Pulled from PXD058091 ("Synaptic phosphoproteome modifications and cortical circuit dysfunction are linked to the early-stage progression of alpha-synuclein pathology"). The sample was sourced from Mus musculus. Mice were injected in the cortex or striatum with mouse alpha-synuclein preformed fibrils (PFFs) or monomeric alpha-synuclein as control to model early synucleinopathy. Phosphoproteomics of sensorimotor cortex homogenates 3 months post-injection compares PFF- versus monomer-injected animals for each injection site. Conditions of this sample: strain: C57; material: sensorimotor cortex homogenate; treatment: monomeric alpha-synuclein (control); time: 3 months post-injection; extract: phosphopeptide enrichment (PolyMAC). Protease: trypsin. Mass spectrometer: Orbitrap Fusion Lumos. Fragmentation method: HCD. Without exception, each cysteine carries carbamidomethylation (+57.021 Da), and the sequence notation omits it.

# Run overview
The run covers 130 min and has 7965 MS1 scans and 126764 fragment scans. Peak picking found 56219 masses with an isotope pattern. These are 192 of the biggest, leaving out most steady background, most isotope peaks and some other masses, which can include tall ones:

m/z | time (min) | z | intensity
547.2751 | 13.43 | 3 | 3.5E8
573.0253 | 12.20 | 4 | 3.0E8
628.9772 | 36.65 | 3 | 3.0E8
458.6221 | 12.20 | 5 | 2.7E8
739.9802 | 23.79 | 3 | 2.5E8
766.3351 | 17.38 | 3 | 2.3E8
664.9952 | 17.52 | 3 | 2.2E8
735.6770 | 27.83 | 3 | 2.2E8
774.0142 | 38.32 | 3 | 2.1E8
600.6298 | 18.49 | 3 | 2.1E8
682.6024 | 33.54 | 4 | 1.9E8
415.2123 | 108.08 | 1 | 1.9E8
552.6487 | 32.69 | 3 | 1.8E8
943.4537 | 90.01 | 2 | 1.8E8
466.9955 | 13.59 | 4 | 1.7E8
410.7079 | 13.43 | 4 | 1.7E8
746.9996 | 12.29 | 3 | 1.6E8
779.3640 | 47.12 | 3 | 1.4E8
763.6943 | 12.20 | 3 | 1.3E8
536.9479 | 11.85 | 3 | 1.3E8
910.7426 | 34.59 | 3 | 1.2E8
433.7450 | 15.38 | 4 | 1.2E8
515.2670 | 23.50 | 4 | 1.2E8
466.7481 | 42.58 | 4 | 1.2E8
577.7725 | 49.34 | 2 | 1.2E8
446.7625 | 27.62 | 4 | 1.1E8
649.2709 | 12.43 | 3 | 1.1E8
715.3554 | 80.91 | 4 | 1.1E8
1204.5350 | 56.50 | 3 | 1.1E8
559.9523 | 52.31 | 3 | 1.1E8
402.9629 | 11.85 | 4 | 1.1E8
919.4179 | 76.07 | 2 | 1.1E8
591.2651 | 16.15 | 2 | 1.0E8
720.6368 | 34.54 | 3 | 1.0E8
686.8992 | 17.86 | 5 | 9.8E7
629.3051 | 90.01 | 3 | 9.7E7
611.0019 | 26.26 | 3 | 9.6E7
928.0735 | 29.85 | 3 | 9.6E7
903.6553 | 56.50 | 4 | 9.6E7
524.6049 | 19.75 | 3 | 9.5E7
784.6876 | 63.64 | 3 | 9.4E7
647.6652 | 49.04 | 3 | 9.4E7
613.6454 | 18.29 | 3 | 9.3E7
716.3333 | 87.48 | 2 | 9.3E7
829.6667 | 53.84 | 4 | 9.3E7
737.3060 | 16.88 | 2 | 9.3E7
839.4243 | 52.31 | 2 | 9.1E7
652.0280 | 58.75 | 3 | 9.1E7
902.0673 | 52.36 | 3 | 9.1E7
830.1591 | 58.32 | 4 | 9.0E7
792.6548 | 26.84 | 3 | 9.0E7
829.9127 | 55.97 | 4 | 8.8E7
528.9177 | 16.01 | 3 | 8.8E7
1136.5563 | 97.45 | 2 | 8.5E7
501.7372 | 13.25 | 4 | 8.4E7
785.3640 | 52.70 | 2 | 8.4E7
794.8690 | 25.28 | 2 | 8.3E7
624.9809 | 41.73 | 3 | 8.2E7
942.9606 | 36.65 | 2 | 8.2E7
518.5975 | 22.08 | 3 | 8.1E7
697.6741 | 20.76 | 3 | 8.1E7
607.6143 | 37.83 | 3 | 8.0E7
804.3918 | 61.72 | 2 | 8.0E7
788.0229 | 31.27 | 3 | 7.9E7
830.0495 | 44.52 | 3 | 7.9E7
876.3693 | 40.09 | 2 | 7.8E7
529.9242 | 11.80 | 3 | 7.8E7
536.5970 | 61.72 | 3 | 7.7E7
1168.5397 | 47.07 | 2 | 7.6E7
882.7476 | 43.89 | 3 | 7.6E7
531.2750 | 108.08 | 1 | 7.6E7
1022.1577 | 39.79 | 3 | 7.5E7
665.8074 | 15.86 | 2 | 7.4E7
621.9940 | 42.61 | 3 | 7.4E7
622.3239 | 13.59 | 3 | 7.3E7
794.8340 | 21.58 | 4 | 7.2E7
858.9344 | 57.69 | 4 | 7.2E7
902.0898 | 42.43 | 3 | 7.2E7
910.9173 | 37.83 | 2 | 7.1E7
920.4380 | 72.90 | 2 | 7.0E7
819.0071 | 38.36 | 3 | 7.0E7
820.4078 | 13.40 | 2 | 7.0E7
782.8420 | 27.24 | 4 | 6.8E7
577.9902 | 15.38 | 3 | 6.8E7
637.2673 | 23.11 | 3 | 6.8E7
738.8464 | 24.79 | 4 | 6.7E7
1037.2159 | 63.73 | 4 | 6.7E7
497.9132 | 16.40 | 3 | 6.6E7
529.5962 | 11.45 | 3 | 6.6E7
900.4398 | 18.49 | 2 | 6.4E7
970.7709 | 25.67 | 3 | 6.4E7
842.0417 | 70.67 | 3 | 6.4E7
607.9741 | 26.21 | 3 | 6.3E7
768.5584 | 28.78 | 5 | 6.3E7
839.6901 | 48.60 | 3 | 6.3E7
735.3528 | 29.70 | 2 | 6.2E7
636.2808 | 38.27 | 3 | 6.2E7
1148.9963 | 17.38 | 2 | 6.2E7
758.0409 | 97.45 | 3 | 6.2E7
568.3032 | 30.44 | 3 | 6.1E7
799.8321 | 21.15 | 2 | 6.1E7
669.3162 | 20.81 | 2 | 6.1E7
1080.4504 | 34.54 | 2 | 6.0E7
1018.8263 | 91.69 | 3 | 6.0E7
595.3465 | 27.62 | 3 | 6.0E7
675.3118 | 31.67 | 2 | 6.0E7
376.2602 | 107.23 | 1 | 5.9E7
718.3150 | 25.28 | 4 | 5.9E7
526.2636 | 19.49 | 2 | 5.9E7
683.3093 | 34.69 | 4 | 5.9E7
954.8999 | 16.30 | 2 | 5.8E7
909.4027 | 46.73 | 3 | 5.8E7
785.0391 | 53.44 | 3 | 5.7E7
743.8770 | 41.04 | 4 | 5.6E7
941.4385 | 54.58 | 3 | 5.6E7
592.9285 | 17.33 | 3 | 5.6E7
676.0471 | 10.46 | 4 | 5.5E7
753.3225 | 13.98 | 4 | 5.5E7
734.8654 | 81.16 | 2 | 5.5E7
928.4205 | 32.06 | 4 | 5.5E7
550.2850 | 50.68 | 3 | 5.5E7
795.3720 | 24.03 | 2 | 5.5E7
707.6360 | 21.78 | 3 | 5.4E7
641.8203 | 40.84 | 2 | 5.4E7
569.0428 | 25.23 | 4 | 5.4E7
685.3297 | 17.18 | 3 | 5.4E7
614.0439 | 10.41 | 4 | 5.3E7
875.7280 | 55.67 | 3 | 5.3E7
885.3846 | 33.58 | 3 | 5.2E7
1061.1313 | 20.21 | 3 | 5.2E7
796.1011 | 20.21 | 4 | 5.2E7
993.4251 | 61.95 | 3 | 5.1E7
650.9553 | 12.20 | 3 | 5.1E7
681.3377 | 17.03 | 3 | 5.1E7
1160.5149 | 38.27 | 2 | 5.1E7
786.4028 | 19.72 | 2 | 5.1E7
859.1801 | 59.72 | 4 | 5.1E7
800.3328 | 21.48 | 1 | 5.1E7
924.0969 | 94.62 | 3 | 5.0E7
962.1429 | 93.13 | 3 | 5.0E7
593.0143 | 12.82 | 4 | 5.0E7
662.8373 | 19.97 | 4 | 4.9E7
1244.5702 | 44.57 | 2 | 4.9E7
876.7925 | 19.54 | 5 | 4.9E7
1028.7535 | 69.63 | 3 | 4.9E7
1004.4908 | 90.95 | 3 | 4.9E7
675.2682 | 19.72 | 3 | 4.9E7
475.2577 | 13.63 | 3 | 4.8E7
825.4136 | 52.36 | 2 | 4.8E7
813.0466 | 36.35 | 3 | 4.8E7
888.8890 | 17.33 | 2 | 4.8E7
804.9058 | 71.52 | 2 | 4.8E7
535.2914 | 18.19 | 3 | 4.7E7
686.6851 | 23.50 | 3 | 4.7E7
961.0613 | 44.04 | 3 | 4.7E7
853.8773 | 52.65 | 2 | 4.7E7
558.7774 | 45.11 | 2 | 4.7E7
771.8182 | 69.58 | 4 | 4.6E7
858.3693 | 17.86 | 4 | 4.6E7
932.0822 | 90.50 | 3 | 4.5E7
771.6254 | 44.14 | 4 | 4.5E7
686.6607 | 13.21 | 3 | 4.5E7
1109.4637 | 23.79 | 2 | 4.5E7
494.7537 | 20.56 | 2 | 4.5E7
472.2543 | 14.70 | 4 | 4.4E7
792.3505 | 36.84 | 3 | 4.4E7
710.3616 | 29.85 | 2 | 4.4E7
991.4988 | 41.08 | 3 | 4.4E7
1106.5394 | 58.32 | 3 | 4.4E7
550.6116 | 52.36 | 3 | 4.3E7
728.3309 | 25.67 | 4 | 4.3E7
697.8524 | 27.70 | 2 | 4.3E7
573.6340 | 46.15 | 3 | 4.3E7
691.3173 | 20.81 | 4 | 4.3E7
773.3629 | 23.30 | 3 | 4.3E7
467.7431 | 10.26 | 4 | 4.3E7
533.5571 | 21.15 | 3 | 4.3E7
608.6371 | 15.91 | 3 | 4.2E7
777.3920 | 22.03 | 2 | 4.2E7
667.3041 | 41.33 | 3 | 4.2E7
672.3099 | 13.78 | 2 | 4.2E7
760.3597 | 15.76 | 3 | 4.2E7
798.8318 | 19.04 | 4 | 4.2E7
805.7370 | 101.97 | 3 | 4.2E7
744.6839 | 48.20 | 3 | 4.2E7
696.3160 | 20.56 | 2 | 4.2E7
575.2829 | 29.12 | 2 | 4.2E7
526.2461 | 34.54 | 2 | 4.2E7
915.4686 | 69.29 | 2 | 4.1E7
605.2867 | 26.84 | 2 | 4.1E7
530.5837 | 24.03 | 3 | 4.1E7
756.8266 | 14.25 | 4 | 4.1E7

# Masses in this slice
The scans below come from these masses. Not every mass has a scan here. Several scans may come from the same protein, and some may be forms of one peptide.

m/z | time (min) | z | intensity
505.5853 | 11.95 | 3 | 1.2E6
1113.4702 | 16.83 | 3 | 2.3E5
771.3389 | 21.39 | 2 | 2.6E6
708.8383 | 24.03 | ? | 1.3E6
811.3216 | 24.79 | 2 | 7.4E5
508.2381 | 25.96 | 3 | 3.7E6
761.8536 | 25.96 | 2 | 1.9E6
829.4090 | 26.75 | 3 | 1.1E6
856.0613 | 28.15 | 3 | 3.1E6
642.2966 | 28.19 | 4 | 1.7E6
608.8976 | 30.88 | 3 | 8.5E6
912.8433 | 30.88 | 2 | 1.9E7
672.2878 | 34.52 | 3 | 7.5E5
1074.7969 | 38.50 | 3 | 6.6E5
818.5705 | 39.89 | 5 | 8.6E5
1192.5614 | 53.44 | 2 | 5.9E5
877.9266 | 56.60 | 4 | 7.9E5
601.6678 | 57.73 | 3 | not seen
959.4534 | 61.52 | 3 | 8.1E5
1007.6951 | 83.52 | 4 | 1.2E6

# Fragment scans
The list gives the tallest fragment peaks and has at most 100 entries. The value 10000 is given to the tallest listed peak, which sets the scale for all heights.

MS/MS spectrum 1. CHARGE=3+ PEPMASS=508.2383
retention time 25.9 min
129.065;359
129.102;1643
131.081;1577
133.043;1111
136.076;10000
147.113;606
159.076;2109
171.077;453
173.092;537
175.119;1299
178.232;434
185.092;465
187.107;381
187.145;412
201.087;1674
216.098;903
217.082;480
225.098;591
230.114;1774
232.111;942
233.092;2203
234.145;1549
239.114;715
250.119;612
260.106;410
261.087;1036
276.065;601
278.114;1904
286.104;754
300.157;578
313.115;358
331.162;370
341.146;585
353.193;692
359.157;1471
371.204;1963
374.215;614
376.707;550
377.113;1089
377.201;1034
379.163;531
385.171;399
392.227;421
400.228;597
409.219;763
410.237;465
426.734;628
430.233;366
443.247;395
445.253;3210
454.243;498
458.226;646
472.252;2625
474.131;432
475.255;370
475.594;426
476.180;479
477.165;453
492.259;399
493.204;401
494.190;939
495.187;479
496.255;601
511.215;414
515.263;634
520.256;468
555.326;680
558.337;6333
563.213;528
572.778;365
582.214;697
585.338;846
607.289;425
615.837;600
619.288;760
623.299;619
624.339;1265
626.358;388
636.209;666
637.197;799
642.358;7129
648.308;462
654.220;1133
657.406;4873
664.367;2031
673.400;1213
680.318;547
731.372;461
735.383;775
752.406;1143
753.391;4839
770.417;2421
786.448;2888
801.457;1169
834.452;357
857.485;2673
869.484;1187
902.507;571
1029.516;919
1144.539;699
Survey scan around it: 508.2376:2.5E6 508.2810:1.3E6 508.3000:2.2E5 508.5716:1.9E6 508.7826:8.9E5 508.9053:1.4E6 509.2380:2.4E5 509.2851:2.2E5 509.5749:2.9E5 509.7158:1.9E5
What each peak is:
y1-H2O 129.102
Imm-C(cam) 133.043
Imm-Y 136.076
y1 147.113
int. NT 216.098
int. TD 217.082
int. HS 225.098
y2 234.145
int. TH 239.114
a2 250.119
b2-H2O 260.106
b2-NH3 261.087
int. DC 276.065
b2 278.114
y3-H2O 353.193
y3 371.204
y7-H2O++ 376.707
int. TDC 377.113
y7-NH3++ 377.201
b3 379.163
int. GLTH 409.219
y8-NH3++ 426.734
y4-H2O 454.243
y4 472.252
b4-H2O 476.180
b4-NH3 477.165
b4 494.190
y9++ 515.263
y10++ 572.778
y5 585.338
y11++ 623.299
b5-H2O 636.209
b5-NH3 637.197
y6 642.358
b5 654.220
y12++ 680.318
y7-H2O 752.406
y7-NH3 753.391
y7 770.417
y8 869.484
y9 1029.516
y10 1144.539
Sequences that fit:
#1 YNTDCVQGLTHSK | 99%
Looks chimeric with: ITQSNAILR [z=2] - y1 175.119, b4 430.233, y6 673.400, y7 801.457, y8 902.507

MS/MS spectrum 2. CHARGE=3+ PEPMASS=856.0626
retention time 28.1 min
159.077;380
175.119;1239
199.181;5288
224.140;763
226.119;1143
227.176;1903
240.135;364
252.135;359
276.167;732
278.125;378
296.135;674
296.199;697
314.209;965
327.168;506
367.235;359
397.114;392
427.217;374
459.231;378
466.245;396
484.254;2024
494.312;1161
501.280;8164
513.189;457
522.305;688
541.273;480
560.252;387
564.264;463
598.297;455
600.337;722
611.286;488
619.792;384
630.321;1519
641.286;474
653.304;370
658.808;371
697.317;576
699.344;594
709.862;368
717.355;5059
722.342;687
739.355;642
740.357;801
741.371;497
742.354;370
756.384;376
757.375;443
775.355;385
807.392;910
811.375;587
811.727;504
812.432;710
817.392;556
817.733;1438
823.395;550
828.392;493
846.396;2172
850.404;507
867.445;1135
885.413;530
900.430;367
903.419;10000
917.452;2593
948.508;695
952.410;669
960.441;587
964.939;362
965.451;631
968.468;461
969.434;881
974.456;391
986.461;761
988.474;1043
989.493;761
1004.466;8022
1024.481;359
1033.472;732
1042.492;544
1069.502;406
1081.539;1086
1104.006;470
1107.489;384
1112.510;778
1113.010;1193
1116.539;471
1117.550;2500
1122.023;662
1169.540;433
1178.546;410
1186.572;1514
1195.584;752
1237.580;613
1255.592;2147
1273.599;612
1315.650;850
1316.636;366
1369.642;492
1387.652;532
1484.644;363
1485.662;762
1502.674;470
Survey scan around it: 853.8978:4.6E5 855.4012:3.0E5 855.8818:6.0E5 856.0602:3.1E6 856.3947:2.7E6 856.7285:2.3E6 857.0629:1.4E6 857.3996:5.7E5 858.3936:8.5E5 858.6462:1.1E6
What each peak is:
int. SA 159.077
y1 175.119
a2 199.181
int. PQ 226.119
b2 227.176
y2 276.167
int. SAH-H2O 278.125
int. SAH 296.135
b3-H2O 296.199
b3 314.209
int. PQT 327.168
b4-H2O 367.235
y4-NH3 484.254
a5 494.312
y4 501.280
b5 522.305
b10++ 541.273
b11++ 598.297
y5 630.321
y6-H2O 699.344
y6 717.355
b7 739.355
prec-H3PO4+++ 823.395
y7-H2O 828.392
y7 846.396
b8 867.445
y8-H2O 885.413
y8 903.419
b9-H2O 948.508
y9-H2O 986.461
y9 1004.466
b10 1081.539
y10 1117.550
y11-H3PO4 1186.572
b11 1195.584
y12-H3PO4 1273.599
y13-H3PO4 1387.652
y14-H3PO4 1502.674
Sequences that fit:
#1 IISAHGCKVDNSS[Phospho]LTGESEPQTR | 90%
#2 IISAHGCKVDNS[Phospho]SLTGESEPQTR | 10%
Positional isomers that this scan does not fully resolve.

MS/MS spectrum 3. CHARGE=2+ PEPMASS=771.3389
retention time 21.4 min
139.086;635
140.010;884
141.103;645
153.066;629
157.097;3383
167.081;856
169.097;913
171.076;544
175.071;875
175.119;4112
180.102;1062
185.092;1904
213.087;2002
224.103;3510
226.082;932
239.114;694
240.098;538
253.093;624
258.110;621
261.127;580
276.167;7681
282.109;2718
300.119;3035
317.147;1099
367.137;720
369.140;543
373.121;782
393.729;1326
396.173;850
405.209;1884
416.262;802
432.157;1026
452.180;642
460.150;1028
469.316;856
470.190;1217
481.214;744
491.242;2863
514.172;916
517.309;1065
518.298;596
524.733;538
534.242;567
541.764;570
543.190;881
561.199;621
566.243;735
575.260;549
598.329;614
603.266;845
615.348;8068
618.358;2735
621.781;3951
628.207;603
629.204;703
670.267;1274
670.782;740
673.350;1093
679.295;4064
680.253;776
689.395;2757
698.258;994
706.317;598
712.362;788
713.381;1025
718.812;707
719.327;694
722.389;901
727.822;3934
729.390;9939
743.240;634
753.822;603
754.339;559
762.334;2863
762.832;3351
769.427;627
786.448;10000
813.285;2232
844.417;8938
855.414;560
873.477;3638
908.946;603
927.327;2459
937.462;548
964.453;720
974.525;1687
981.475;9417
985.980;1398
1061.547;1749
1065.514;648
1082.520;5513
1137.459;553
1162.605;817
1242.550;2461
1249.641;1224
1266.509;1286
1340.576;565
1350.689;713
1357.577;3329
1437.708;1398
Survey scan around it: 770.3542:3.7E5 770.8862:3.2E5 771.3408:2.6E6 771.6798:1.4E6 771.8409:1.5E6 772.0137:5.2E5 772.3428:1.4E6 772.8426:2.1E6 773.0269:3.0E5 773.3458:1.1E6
What each peak is:
a2 157.097
b2-H2O 167.081
y1 175.119
b2 185.092
int. PD 213.087
int. TH 239.114
int. HD 253.093
y2 276.167
b3-H2O 282.109
b3 300.119
int. HDN 367.137
int. PDC 373.121
y3 405.209
a4 432.157
b4 460.150
y8++ 491.242
int. DCTH 514.172
y4 518.298
y9++ 541.764
b5-H2O 543.190
b5 561.199
y5 615.348
y10++ 621.781
y11-NH3++ 670.782
y11++ 679.295
b6-H2O 680.253
b6 698.258
y6-NH3 712.362
y12-H2O++ 718.812
y12++ 727.822
y6 729.390
prec-H2O++ 762.334
prec-H2O++ M+1 762.832
b7 813.285
y7 844.417
b8 927.327
y8-NH3 964.453
y8 981.475
y9 1082.520
b10 1137.459
y10 1242.550
b11 1266.509
y11 1357.577
Sequences that fit:
#1 SPDCTHDNPLETR | 99%

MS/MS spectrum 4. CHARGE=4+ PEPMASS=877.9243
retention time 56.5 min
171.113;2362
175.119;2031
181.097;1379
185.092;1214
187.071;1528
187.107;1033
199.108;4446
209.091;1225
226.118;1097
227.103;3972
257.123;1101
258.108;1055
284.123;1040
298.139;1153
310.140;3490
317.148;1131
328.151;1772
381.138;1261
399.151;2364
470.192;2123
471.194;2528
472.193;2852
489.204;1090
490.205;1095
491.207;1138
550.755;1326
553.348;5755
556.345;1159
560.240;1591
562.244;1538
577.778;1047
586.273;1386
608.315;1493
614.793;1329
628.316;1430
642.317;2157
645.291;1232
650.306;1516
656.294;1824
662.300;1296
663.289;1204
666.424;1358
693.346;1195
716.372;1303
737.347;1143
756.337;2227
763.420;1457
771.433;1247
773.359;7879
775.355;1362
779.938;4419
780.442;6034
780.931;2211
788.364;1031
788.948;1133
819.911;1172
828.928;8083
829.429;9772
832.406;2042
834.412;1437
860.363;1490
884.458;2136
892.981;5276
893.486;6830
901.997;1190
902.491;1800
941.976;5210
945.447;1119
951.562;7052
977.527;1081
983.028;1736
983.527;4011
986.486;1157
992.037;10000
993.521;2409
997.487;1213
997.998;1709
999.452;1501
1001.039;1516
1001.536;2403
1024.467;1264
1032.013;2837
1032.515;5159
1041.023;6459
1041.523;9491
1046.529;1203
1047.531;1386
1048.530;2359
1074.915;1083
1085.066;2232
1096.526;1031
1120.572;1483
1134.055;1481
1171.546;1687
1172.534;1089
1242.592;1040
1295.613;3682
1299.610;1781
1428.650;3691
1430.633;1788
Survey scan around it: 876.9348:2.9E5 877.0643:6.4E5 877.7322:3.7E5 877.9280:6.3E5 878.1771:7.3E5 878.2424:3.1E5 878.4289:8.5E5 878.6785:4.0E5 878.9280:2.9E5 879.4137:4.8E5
What each peak is:
int. PT-CO 171.113
y1 175.119
int. PT-H2O 181.097
b3-NH3++ 185.092
int. GE 187.071
int. PT 199.108
int. PE-H2O 209.091
int. PE 227.103
int. QAG 257.123
int. EQ 258.108
int. GEP 284.123
int. PET-H2O 310.140
int. PET 328.151
b10++ 550.755
y5 553.348
b11++ 586.273
y17+++ 628.316
b6 642.317
b13++ 650.306
y6 666.424
b7-NH3 756.337
b7 773.359
y15-H3PO4++ 779.938
y15-H3PO4++ M+1 780.442
y15-H2O++ 819.911
y15++ 828.928
y15++ M+1 829.429
y16-H2O++ 884.458
y17-H3PO4++ 892.981
y17-H3PO4++ M+1 893.486
y17++ 941.976
y9 951.562
y19-H3PO4++ 992.037
b9 999.452
y19-H2O++ 1032.013
y19-NH3++ 1032.515
y19++ 1041.023
y19++ M+1 1041.523
y21-H3PO4++ 1085.066
y20-H2O++ 1096.526
y22-H3PO4++ 1120.572
y21++ 1134.055
b11 1171.546
b12 1242.592
b13 1299.610
b14 1428.650
Sequences that fit:
#1 KEQAGQMPETAAGEPTPEPPRTSS[Phospho]PTSLPPLAR | 65%
#2 KEQAGQMPETAAGEPTPEPPRTS[Phospho]SPTSLPPLAR | 15%
#3 KEQAGQMPETAAGEPTPEPPRT[Phospho]SSPTSLPPLAR | 10%
Positional isomers that this scan does not fully resolve.

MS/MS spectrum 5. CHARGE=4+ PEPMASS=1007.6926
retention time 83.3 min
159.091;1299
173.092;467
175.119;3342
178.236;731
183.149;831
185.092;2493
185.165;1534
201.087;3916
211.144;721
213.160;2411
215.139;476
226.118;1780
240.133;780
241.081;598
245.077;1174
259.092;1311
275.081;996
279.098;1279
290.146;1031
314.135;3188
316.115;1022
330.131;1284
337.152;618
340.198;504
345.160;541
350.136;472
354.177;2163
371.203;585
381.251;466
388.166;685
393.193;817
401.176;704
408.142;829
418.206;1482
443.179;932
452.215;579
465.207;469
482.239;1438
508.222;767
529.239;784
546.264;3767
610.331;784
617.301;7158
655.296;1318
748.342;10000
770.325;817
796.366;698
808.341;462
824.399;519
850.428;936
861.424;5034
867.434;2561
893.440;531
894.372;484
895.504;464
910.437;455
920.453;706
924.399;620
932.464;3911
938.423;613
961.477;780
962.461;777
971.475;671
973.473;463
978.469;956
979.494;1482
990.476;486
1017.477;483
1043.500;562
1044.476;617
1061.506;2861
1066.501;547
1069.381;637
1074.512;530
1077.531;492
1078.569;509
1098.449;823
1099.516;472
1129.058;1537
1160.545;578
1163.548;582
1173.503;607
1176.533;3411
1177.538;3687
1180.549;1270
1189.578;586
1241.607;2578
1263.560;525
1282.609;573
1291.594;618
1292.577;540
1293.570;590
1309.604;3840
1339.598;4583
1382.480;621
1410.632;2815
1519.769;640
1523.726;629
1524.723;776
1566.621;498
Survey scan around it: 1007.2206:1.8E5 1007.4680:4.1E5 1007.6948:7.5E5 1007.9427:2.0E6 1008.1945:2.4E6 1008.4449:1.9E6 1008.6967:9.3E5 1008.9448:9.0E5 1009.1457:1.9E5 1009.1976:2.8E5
What each peak is:
int. AE-CO 173.092
y1 175.119
int. PL-CO 183.149
b2 185.092
int. AE 201.087
int. PL 211.144
int. PQ 226.118
int. EE-H2O 241.081
int. DE 245.077
int. EE 259.092
int. NC 275.081
int. YD 279.098
y2 290.146
b3 314.135
int. DEA 316.115
int. AEE 330.131
int. CLA 345.160
int. AYD 350.136
int. PQQ 354.177
int. NCL 388.166
y3-NH3 401.176
int. YDE 408.142
y3 418.206
b4 443.179
int. PQQQ 482.239
int. CLAY 508.222
y4-NH3 529.239
y4 546.264
int. PQQQK 610.331
y5 617.301
y6 748.342
y7 861.424
b8 924.399
y8 932.464
y9-H2O 1043.500
y9-NH3 1044.476
y9 1061.506
y10 1176.533
y10 M+1 1177.538
b10 1180.549
b11-H2O 1291.594
b11-NH3 1292.577
b11-NH3 M+1 1293.570
b11 1309.604
y11 1339.598
y12 1410.632
y13 1523.726
y13 M+1 1524.723
Sequences that fit:
#1 [Acetyl]-AAEEPQQQKQEPLGS[Phospho]DSEGVNCLAYDEAIMAQQDR | 50%
#2 [Acetyl]-AAEEPQQQKQEPLGSDS[Phospho]EGVNCLAYDEAIMAQQDR | 45%
Positional isomers that this scan does not fully resolve.

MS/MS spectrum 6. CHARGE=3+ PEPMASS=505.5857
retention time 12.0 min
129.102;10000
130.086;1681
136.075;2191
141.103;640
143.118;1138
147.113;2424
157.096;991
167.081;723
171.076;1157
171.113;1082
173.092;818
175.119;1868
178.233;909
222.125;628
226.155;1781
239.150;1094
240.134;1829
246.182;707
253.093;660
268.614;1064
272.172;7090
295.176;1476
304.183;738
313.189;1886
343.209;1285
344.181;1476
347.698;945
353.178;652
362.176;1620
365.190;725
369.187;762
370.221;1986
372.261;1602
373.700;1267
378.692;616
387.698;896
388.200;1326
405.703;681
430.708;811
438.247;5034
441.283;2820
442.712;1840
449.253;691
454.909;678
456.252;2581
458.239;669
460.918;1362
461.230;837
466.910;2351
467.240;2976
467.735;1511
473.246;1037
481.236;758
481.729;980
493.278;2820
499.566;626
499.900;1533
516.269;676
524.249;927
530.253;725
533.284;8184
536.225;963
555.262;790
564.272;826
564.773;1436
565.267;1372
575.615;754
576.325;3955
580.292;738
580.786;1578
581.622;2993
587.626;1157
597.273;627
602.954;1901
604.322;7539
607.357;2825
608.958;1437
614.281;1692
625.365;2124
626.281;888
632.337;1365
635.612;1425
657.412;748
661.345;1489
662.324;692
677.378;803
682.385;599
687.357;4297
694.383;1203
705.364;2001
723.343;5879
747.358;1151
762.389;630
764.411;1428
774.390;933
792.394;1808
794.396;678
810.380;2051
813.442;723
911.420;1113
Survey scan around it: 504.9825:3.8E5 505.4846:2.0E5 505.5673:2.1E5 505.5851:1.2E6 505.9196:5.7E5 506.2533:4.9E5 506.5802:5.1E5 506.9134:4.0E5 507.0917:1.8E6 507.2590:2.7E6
What each peak is:
y1-H2O 129.102
y1-NH3 130.086
Imm-Y 136.075
y1 147.113
b2-NH3 239.150
y6-H3PO4++ 313.189
b7-H2O++ 344.181
y6++ 362.176
b4 370.221
y3 372.261
b8-H2O++ 387.698
y4-H3PO4 441.283
prec-NH3+++ 499.900
b5 533.284
a6 576.325
b6 604.322
y6-H3PO4 625.365
y5 626.281
a7 677.378
b7-H2O 687.357
b7 705.364
y6 723.343
b8-H2O 774.390
b8 792.394
y7 810.380
y8-H3PO4 813.442
y8 911.420
Sequences that fit:
#1 RVGGYATSPSS[Phospho]PKK | 90%
#2 RVGGYATSPS[Phospho]SPKK | 5%
Positional isomers that this scan does not fully resolve.

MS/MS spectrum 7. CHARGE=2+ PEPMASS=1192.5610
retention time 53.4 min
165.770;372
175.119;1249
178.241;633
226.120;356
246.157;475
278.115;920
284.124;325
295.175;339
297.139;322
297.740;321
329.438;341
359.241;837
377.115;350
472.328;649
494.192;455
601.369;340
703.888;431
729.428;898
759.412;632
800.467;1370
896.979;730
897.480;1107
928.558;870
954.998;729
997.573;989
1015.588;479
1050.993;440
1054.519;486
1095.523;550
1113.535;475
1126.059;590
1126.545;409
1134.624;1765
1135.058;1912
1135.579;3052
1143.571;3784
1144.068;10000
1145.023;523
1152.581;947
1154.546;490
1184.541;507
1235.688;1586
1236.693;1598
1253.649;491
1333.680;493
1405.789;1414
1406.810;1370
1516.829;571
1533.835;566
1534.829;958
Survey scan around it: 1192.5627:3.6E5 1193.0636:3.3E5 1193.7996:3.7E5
Against scan 1, the neutral mass is about 861.41 Da heavier. Recurring here: that scan's b2 and b4. Shifted by that mass: that scan's y4 to 1333.680 (y11 here).
What each peak is:
y1 175.119
y2 246.157
b2 278.115
y3 359.241
int. TDC 377.115
y4 472.328
b4 494.192
y5 601.369
y6 729.428
y7 800.467
y16-H3PO4++ 896.979
y16-H3PO4++ M+1 897.480
y8 928.558
y9-H3PO4 997.573
prec-H3PO4++ 1143.571
prec-H3PO4++ M+1 1144.068
y11-H3PO4 1235.688
y11-H3PO4 M+1 1236.693
y11 1333.680
y13-H3PO4 1405.789
y14-H3PO4 1533.835
y14-H3PO4 M+1 1534.829
Sequences that fit:
#1 YNTDCVQGLTHS[Phospho]KAQEILAR | 60%
#2 YNTDCVQGLT[Phospho]HSKAQEILAR | 40%
Positional isomers that this scan does not fully resolve.

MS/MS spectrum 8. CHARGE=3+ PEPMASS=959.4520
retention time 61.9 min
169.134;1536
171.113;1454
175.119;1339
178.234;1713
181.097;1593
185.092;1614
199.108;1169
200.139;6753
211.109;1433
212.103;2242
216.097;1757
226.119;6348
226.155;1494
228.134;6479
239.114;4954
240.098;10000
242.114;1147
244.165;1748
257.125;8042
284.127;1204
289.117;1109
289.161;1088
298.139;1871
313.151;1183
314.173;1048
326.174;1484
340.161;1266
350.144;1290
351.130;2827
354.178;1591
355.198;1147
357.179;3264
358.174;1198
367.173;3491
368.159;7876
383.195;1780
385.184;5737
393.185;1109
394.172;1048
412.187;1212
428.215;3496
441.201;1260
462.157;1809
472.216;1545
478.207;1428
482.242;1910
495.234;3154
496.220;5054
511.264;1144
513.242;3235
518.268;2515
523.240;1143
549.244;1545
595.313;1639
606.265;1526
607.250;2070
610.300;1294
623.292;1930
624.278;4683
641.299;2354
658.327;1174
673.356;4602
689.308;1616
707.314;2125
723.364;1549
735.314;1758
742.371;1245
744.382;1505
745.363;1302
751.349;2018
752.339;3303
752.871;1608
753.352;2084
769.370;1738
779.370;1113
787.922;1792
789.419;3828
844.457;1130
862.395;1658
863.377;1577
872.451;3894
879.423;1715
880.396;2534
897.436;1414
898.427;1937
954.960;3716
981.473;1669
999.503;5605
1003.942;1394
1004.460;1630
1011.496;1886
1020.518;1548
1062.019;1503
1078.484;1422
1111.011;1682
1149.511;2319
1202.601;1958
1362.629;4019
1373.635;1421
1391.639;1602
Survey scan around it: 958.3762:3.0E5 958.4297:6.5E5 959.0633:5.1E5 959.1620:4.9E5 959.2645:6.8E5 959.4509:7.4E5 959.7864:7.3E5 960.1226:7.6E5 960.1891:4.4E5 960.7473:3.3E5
What each peak is:
y1 175.119
a2 200.139
b2-NH3 211.109
b2 228.134
y2 289.161
int. LEA 314.173
b3 357.179
b4 428.215
y4 518.268
y7 789.419
y8-H3PO4 872.451
y18-H3PO4++ 954.960
y18++ 1003.942
y19-H3PO4++ 1011.496
y20-H3PO4++ 1062.019
y20++ 1111.011
b12 1202.601
y12-H3PO4 1362.629
Sequences that fit:
#1 NLEAVETLGSTSTICSDKT[Phospho]GTLTQNR | 75%
#2 NLEAVETLGSTSTICS[Phospho]DKTGTLTQNR | 15%
#3 NLEAVETLGSTSTICSDKTGT[Phospho]LTQNR | 5%
Positional isomers that this scan does not fully resolve.

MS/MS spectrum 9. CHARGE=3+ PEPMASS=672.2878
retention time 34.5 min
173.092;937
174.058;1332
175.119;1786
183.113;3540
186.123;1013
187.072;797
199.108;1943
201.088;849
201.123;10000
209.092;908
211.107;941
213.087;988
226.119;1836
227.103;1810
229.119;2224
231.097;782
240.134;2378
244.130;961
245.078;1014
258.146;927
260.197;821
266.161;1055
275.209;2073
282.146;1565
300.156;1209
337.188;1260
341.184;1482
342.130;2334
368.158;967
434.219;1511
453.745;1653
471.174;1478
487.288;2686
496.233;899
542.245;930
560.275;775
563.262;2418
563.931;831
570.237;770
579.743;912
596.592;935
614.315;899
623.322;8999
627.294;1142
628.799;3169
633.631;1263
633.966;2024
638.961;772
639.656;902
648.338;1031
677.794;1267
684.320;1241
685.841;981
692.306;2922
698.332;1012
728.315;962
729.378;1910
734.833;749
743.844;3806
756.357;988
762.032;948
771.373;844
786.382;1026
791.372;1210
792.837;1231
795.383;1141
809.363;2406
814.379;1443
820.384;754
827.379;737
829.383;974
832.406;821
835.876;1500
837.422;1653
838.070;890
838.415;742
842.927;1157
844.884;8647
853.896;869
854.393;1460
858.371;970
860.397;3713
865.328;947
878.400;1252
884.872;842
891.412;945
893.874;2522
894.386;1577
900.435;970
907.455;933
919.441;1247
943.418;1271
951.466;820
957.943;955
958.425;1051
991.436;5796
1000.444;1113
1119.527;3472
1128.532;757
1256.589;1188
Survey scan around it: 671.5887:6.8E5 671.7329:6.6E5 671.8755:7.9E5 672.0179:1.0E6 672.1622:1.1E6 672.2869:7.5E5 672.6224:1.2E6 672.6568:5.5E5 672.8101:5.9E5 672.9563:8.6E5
What each peak is:
y1 175.119
a2 201.123
b2-H2O 211.107
int. TE-H2O 213.087
b2 229.119
int. TE 231.097
int. HK 266.161
b3-H2O 282.146
b3 300.156
int. TEH 368.158
y3 434.219
y7-NH3++ 471.174
y9-H3PO4++ 560.275
y4 563.262
y10-H3PO4++ 628.799
y10++ 677.794
y5 692.306
y12-H3PO4++ 743.844
y6 791.372
y12++ 792.837
y13-H3PO4++ 809.363
y14-H3PO4++ 844.884
y7-H3PO4 860.397
y14-H2O++ 884.872
y14++ 893.874
y8-H3PO4 991.436
y9-H3PO4 1119.527
y10-H3PO4 1256.589
Sequences that fit:
#1 EVAMTEHKMS[Phospho]VEEVCR | 99%

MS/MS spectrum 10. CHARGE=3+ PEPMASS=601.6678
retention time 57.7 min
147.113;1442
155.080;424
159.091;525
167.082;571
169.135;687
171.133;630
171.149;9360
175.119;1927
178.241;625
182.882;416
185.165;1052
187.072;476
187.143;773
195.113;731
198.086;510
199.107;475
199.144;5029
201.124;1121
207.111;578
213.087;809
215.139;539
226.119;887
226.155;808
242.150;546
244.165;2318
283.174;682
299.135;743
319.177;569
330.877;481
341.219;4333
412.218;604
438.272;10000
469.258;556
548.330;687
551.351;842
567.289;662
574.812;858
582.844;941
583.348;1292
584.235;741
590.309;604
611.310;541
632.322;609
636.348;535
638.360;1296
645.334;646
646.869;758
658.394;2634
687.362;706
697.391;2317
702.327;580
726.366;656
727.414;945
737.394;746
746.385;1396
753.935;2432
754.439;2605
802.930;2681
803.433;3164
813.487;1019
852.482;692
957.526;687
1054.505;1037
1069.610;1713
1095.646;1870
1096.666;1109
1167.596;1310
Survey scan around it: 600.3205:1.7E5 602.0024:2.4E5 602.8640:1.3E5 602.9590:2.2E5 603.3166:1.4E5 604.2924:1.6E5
What each peak is:
y1 147.113
int. PG 155.080
a2 171.149
int. IT-CO 187.143
int. PP 195.113
b2 199.144
int. IT 215.139
y2-H2O 226.155
y2 244.165
int. PGK 283.174
y3 341.219
y4 438.272
y10++ 548.330
y5 551.351
y11-H3PO4++ 582.844
y11-H3PO4++ M+1 583.348
y12-H3PO4++ 646.869
int. PGKYVL 658.394
y13-H3PO4++ 697.391
y13++ 746.385
y14-H3PO4++ 753.935
y14-H3PO4++ M+1 754.439
y14++ 802.930
y14++ M+1 803.433
y7 813.487
y10 1095.646
Sequences that fit:
#1 VVITQS[Phospho]PGKYVLPPPK | 99%

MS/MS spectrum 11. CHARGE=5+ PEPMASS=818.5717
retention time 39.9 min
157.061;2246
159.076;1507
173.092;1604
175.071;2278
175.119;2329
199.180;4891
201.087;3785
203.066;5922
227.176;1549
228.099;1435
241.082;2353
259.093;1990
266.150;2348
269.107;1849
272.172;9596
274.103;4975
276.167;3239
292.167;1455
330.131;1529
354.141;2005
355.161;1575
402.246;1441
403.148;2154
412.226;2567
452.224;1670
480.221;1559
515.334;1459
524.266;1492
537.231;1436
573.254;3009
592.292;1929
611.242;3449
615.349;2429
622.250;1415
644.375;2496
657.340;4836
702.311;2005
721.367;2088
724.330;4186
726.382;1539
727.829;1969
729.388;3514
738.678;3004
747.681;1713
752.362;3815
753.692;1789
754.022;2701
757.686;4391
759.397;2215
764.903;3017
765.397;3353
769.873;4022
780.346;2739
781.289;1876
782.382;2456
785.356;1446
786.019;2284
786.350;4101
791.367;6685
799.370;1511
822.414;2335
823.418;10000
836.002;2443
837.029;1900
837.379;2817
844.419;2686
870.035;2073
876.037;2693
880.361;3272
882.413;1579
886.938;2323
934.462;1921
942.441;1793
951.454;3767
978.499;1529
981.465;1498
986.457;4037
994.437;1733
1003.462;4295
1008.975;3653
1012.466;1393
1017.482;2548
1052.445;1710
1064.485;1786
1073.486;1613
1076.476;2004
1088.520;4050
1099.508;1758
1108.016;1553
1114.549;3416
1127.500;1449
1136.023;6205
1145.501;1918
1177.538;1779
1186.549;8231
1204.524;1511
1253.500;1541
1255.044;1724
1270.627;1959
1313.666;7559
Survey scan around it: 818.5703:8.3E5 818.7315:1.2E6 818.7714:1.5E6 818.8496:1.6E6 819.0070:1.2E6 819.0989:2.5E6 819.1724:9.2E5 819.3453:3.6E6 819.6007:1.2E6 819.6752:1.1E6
Compared with scan 2, the neutral mass is about 1522.66 Da heavier. Recurring here: scan 2's b2, y1 and y2.
What each peak is:
y1 175.119
a2 199.180
b2 227.176
y2 276.167
y5 615.349
y12++ 727.829
y6 729.388
y21+++ 836.002
y7 844.419
y14-H2O++ 880.361
y8 981.465
y17-H3PO4++ 1003.462
y17++ 1052.445
y21-H3PO4++ 1204.524
y21++ 1253.500
y22-H3PO4++ 1255.044
Sequences that fit:
#1 IISAHGCKVDNSSLTGESEPQTRS[Phospho]PDCTHDNPLETR | 65%
#2 IISAHGCKVDNSSLTGESEPQT[Phospho]RSPDCTHDNPLETR | 10%
#3 IISAHGCKVDNSSLTGESEPQTRSPDCT[Phospho]HDNPLETR | 5%
Positional isomers that this scan does not fully resolve.

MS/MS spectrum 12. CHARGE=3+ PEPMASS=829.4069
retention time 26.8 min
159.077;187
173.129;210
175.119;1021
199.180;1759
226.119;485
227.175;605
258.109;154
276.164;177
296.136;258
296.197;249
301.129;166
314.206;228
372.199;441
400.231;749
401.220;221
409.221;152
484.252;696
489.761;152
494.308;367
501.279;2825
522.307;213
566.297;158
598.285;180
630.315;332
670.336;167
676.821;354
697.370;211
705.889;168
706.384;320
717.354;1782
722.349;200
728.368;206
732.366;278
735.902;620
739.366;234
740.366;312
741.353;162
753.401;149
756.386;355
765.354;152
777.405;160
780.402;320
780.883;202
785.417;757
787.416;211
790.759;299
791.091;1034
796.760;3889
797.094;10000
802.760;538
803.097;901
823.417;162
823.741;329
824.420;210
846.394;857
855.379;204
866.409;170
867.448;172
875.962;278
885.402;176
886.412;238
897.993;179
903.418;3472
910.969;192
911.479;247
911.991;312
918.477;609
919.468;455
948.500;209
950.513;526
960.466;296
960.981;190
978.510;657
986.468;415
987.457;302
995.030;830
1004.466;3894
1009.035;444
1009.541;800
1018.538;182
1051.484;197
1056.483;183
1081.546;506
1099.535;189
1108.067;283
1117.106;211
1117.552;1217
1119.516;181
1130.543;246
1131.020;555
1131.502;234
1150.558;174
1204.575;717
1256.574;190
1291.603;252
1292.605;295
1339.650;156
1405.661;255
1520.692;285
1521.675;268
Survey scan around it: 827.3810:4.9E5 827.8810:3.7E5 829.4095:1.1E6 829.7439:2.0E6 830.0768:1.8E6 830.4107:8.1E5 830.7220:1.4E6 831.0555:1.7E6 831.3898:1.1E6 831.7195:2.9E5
Compared with scan 2, this peptide measures about 79.97 Da lighter. Recurring here: scan 2's y2, y4, y5, y6, y7, y8, y9 and y10.
What each peak is:
int. SA 159.077
y1 175.119
a2 199.180
int. PQ 226.119
b2 227.175
y2 276.164
int. SAH 296.136
b3-H2O 296.197
b3 314.206
int. ISAH 409.221
y4-NH3 484.252
a5 494.308
y4 501.279
b5 522.307
y5 630.315
b13-NH3++ 676.821
y6 717.354
b7 739.366
prec-NH3+++ 823.741
y7 846.394
b8 867.448
y8-H2O 885.402
y8 903.418
b9-H2O 948.500
y9-H2O 986.468
y9 1004.466
y19++ 1051.484
b10 1081.546
y10-H2O 1099.535
y10 1117.552
y11 1204.575
y12 1291.603
y12 M+1 1292.605
y13 1405.661
y14 1520.692
Sequences that fit:
#1 IISAHGCKVDNSSLTGESEPQTR | 99%

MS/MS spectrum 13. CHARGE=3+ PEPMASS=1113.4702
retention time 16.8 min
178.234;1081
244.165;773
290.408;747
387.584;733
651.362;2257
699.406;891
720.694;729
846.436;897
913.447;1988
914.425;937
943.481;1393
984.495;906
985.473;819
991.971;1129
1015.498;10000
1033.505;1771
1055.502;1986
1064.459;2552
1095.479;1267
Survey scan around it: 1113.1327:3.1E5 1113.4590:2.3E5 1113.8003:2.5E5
What each peak is: none
Sequences that fit: unassigned

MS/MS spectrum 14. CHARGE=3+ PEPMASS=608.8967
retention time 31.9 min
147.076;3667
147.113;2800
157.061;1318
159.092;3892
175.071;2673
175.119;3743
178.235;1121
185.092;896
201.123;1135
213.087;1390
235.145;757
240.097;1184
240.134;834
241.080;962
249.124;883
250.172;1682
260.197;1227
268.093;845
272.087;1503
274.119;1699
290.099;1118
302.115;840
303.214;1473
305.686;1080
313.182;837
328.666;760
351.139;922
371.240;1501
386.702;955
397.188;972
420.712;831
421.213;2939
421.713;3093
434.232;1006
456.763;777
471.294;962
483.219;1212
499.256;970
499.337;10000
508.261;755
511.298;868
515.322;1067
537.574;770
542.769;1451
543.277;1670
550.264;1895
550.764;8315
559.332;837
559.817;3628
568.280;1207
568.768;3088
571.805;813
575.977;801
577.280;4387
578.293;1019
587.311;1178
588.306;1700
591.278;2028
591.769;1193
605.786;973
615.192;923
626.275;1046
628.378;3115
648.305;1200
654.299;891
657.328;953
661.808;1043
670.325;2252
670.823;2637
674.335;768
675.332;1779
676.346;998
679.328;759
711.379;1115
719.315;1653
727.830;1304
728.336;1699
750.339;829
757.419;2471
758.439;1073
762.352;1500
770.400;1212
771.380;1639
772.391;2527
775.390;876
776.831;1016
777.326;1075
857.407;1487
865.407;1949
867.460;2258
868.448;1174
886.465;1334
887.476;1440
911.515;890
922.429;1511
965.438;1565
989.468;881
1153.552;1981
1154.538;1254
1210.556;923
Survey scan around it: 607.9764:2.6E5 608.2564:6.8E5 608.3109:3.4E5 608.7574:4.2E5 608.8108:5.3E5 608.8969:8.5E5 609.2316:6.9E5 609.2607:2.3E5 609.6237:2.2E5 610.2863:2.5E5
What each peak is:
a2 147.076
y1 147.113
b2-H2O 157.061
Imm-W 159.092
b2 175.071
y4++ 250.172
b3-H2O 272.087
b3 290.099
y2 303.214
y5-H2O++ 305.686
y8-H2O++ 499.256
y4 499.337
y8++ 508.261
y9-H3PO4++ 542.769
y5 628.378
y6 757.419
y7-H2O 868.448
y7 886.465
y7 M+1 887.476
Sequences that fit:
#1 SSDWS[Phospho]S[Phospho]EEEEPVRK | 98%

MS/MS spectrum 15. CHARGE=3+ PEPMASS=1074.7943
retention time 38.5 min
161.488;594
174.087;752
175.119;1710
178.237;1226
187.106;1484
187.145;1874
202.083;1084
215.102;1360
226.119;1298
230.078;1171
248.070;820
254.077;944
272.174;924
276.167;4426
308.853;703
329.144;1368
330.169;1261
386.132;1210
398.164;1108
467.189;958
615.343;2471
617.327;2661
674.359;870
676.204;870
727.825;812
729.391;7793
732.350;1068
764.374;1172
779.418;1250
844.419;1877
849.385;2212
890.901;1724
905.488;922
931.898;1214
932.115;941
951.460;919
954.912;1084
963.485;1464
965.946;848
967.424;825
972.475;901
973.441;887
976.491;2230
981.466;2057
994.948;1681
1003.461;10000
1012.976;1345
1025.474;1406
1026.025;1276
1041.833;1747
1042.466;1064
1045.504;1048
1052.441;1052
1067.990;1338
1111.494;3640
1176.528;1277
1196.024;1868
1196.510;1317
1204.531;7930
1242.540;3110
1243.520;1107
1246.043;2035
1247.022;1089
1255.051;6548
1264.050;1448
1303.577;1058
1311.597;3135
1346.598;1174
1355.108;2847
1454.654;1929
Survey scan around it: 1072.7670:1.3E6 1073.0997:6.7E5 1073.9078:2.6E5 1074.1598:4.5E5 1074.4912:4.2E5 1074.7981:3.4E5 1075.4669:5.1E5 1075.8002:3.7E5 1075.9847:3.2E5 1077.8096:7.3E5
Against scan 3, the neutral mass is about 1680.70 Da heavier. Shared peaks include scan 3's y1, y2, y5, y6, y7, y8, y10 and y12++.
What each peak is:
int. NS-CO 174.087
y1 175.119
a2 187.106
int. NS 202.083
b2 215.102
int. PQ 226.119
int. DN 230.078
y2 276.167
b3 329.144
b4-H2O 398.164
y5 615.343
y12++ 727.825
y6 729.391
y7 844.419
y15-H3PO4++ 890.901
y8 981.466
y17-H3PO4++ 1003.461
y17++ 1052.441
y18-H3PO4++ 1067.990
y19-H3PO4++ 1111.494
y21-H3PO4++ 1204.531
y10 1242.540
y22-H3PO4++ 1255.051
y23-H3PO4++ 1311.597
y24-H3PO4++ 1355.108
y12 1454.654
Sequences that fit:
#1 VDNSSLTGESEPQTRS[Phospho]PDCTHDNPLETR | 65%
#2 VDNSSLTGESEPQT[Phospho]RSPDCTHDNPLETR | 35%
Positional isomers that this scan does not fully resolve.

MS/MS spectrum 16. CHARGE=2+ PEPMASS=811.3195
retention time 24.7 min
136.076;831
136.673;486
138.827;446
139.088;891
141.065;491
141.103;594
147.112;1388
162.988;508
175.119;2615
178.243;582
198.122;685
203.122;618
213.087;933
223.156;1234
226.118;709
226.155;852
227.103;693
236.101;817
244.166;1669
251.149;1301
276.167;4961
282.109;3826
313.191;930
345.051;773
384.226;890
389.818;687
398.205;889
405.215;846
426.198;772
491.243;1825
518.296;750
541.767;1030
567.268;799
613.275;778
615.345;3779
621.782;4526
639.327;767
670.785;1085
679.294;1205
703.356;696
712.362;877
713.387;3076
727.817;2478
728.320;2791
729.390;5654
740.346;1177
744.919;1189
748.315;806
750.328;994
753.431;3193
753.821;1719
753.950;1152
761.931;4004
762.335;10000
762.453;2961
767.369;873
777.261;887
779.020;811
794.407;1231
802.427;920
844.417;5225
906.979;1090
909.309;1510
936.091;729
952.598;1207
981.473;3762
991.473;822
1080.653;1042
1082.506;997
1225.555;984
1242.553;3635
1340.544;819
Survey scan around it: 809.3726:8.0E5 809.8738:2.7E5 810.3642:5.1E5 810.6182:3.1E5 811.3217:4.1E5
Against scan 3, the neutral mass is about 79.96 Da heavier. Shared peaks include scan 3's y8, y8++, y9, y9++, y10, y10++, y11++ and y12++.
What each peak is:
y1 175.119
int. PD 213.087
y2 276.167
b3-H3PO4 282.109
y3 405.215
y8++ 491.243
y4 518.296
y9++ 541.767
y10-NH3++ 613.275
y5 615.345
y10++ 621.782
y11-NH3++ 670.785
y11++ 679.294
y6-NH3 712.362
y12++ 727.817
y12++ M+1 728.320
y6 729.390
prec-H3PO4++ 762.335
y7 844.417
b8-H3PO4 909.309
y8 981.473
y9 1082.506
y10 1242.553
y11-NH3 1340.544
Sequences that fit:
#1 S[Phospho]PDCTHDNPLETR | 99%

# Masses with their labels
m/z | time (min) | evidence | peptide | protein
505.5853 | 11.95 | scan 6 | RVGGYATSPSS[Phospho]PKK (site uncertain) | Eml2
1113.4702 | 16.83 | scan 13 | no label | -
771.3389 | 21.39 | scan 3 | SPDCTHDNPLETR | Atp1a3
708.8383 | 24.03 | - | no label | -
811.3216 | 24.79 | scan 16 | S[Phospho]PDCTHDNPLETR | Atp1a3
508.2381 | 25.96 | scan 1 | YNTDCVQGLTHSK | Atp1a3
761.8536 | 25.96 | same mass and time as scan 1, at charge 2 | YNTDCVQGLTHSK | Atp1a3
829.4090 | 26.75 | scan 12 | IISAHGCKVDNSSLTGESEPQTR | Atp1a3
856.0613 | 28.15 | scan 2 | IISAHGCKVDNSS[Phospho]LTGESEPQTR (site uncertain) | Atp1a3
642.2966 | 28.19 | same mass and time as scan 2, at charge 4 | IISAHGCKVDNSS[Phospho]LTGESEPQTR (site uncertain) | Atp1a3
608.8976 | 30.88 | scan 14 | SSDWS[Phospho]S[Phospho]EEEEPVRK | Atl1
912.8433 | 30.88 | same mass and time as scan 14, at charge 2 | SSDWS[Phospho]S[Phospho]EEEEPVRK | Atl1
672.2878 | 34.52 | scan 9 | EVAMTEHKMS[Phospho]VEEVCR | Atp1a3
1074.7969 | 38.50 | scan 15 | VDNSSLTGESEPQTRS[Phospho]PDCTHDNPLETR (site uncertain) | Atp1a3
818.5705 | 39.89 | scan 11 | IISAHGCKVDNSSLTGESEPQTRS[Phospho]PDCTHDNPLETR (site uncertain) | Atp1a3
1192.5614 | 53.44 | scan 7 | YNTDCVQGLTHS[Phospho]KAQEILAR (site uncertain) | Atp1a3
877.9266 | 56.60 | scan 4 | KEQAGQMPETAAGEPTPEPPRTSS[Phospho]PTSLPPLAR (site uncertain) | Eif4g3
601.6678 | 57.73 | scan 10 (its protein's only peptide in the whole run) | VVITQS[Phospho]PGKYVLPPPK | Tmem185a (rests on one peptide)
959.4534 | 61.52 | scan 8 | NLEAVETLGSTSTICSDKT[Phospho]GTLTQNR (site uncertain) | Atp1a3 (or a close relative)
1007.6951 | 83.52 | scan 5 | [Acetyl]-AAEEPQQQKQEPLGS[Phospho]DSEGVNCLAYDEAIMAQQDR (site uncertain) | Otub1

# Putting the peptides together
- Scans 1, 2, 3, 7, 8, 9, 11, 12, 15 and 16: 8 peptides of Sodium/potassium-transporting ATPase subunit alpha-3 (Atp1a3, Q6PIC6). These scans cover residues 28-43, 45-64, 195-230 and 350-375 of its 1013 residues. 1 of the peptides could also come from a close relative.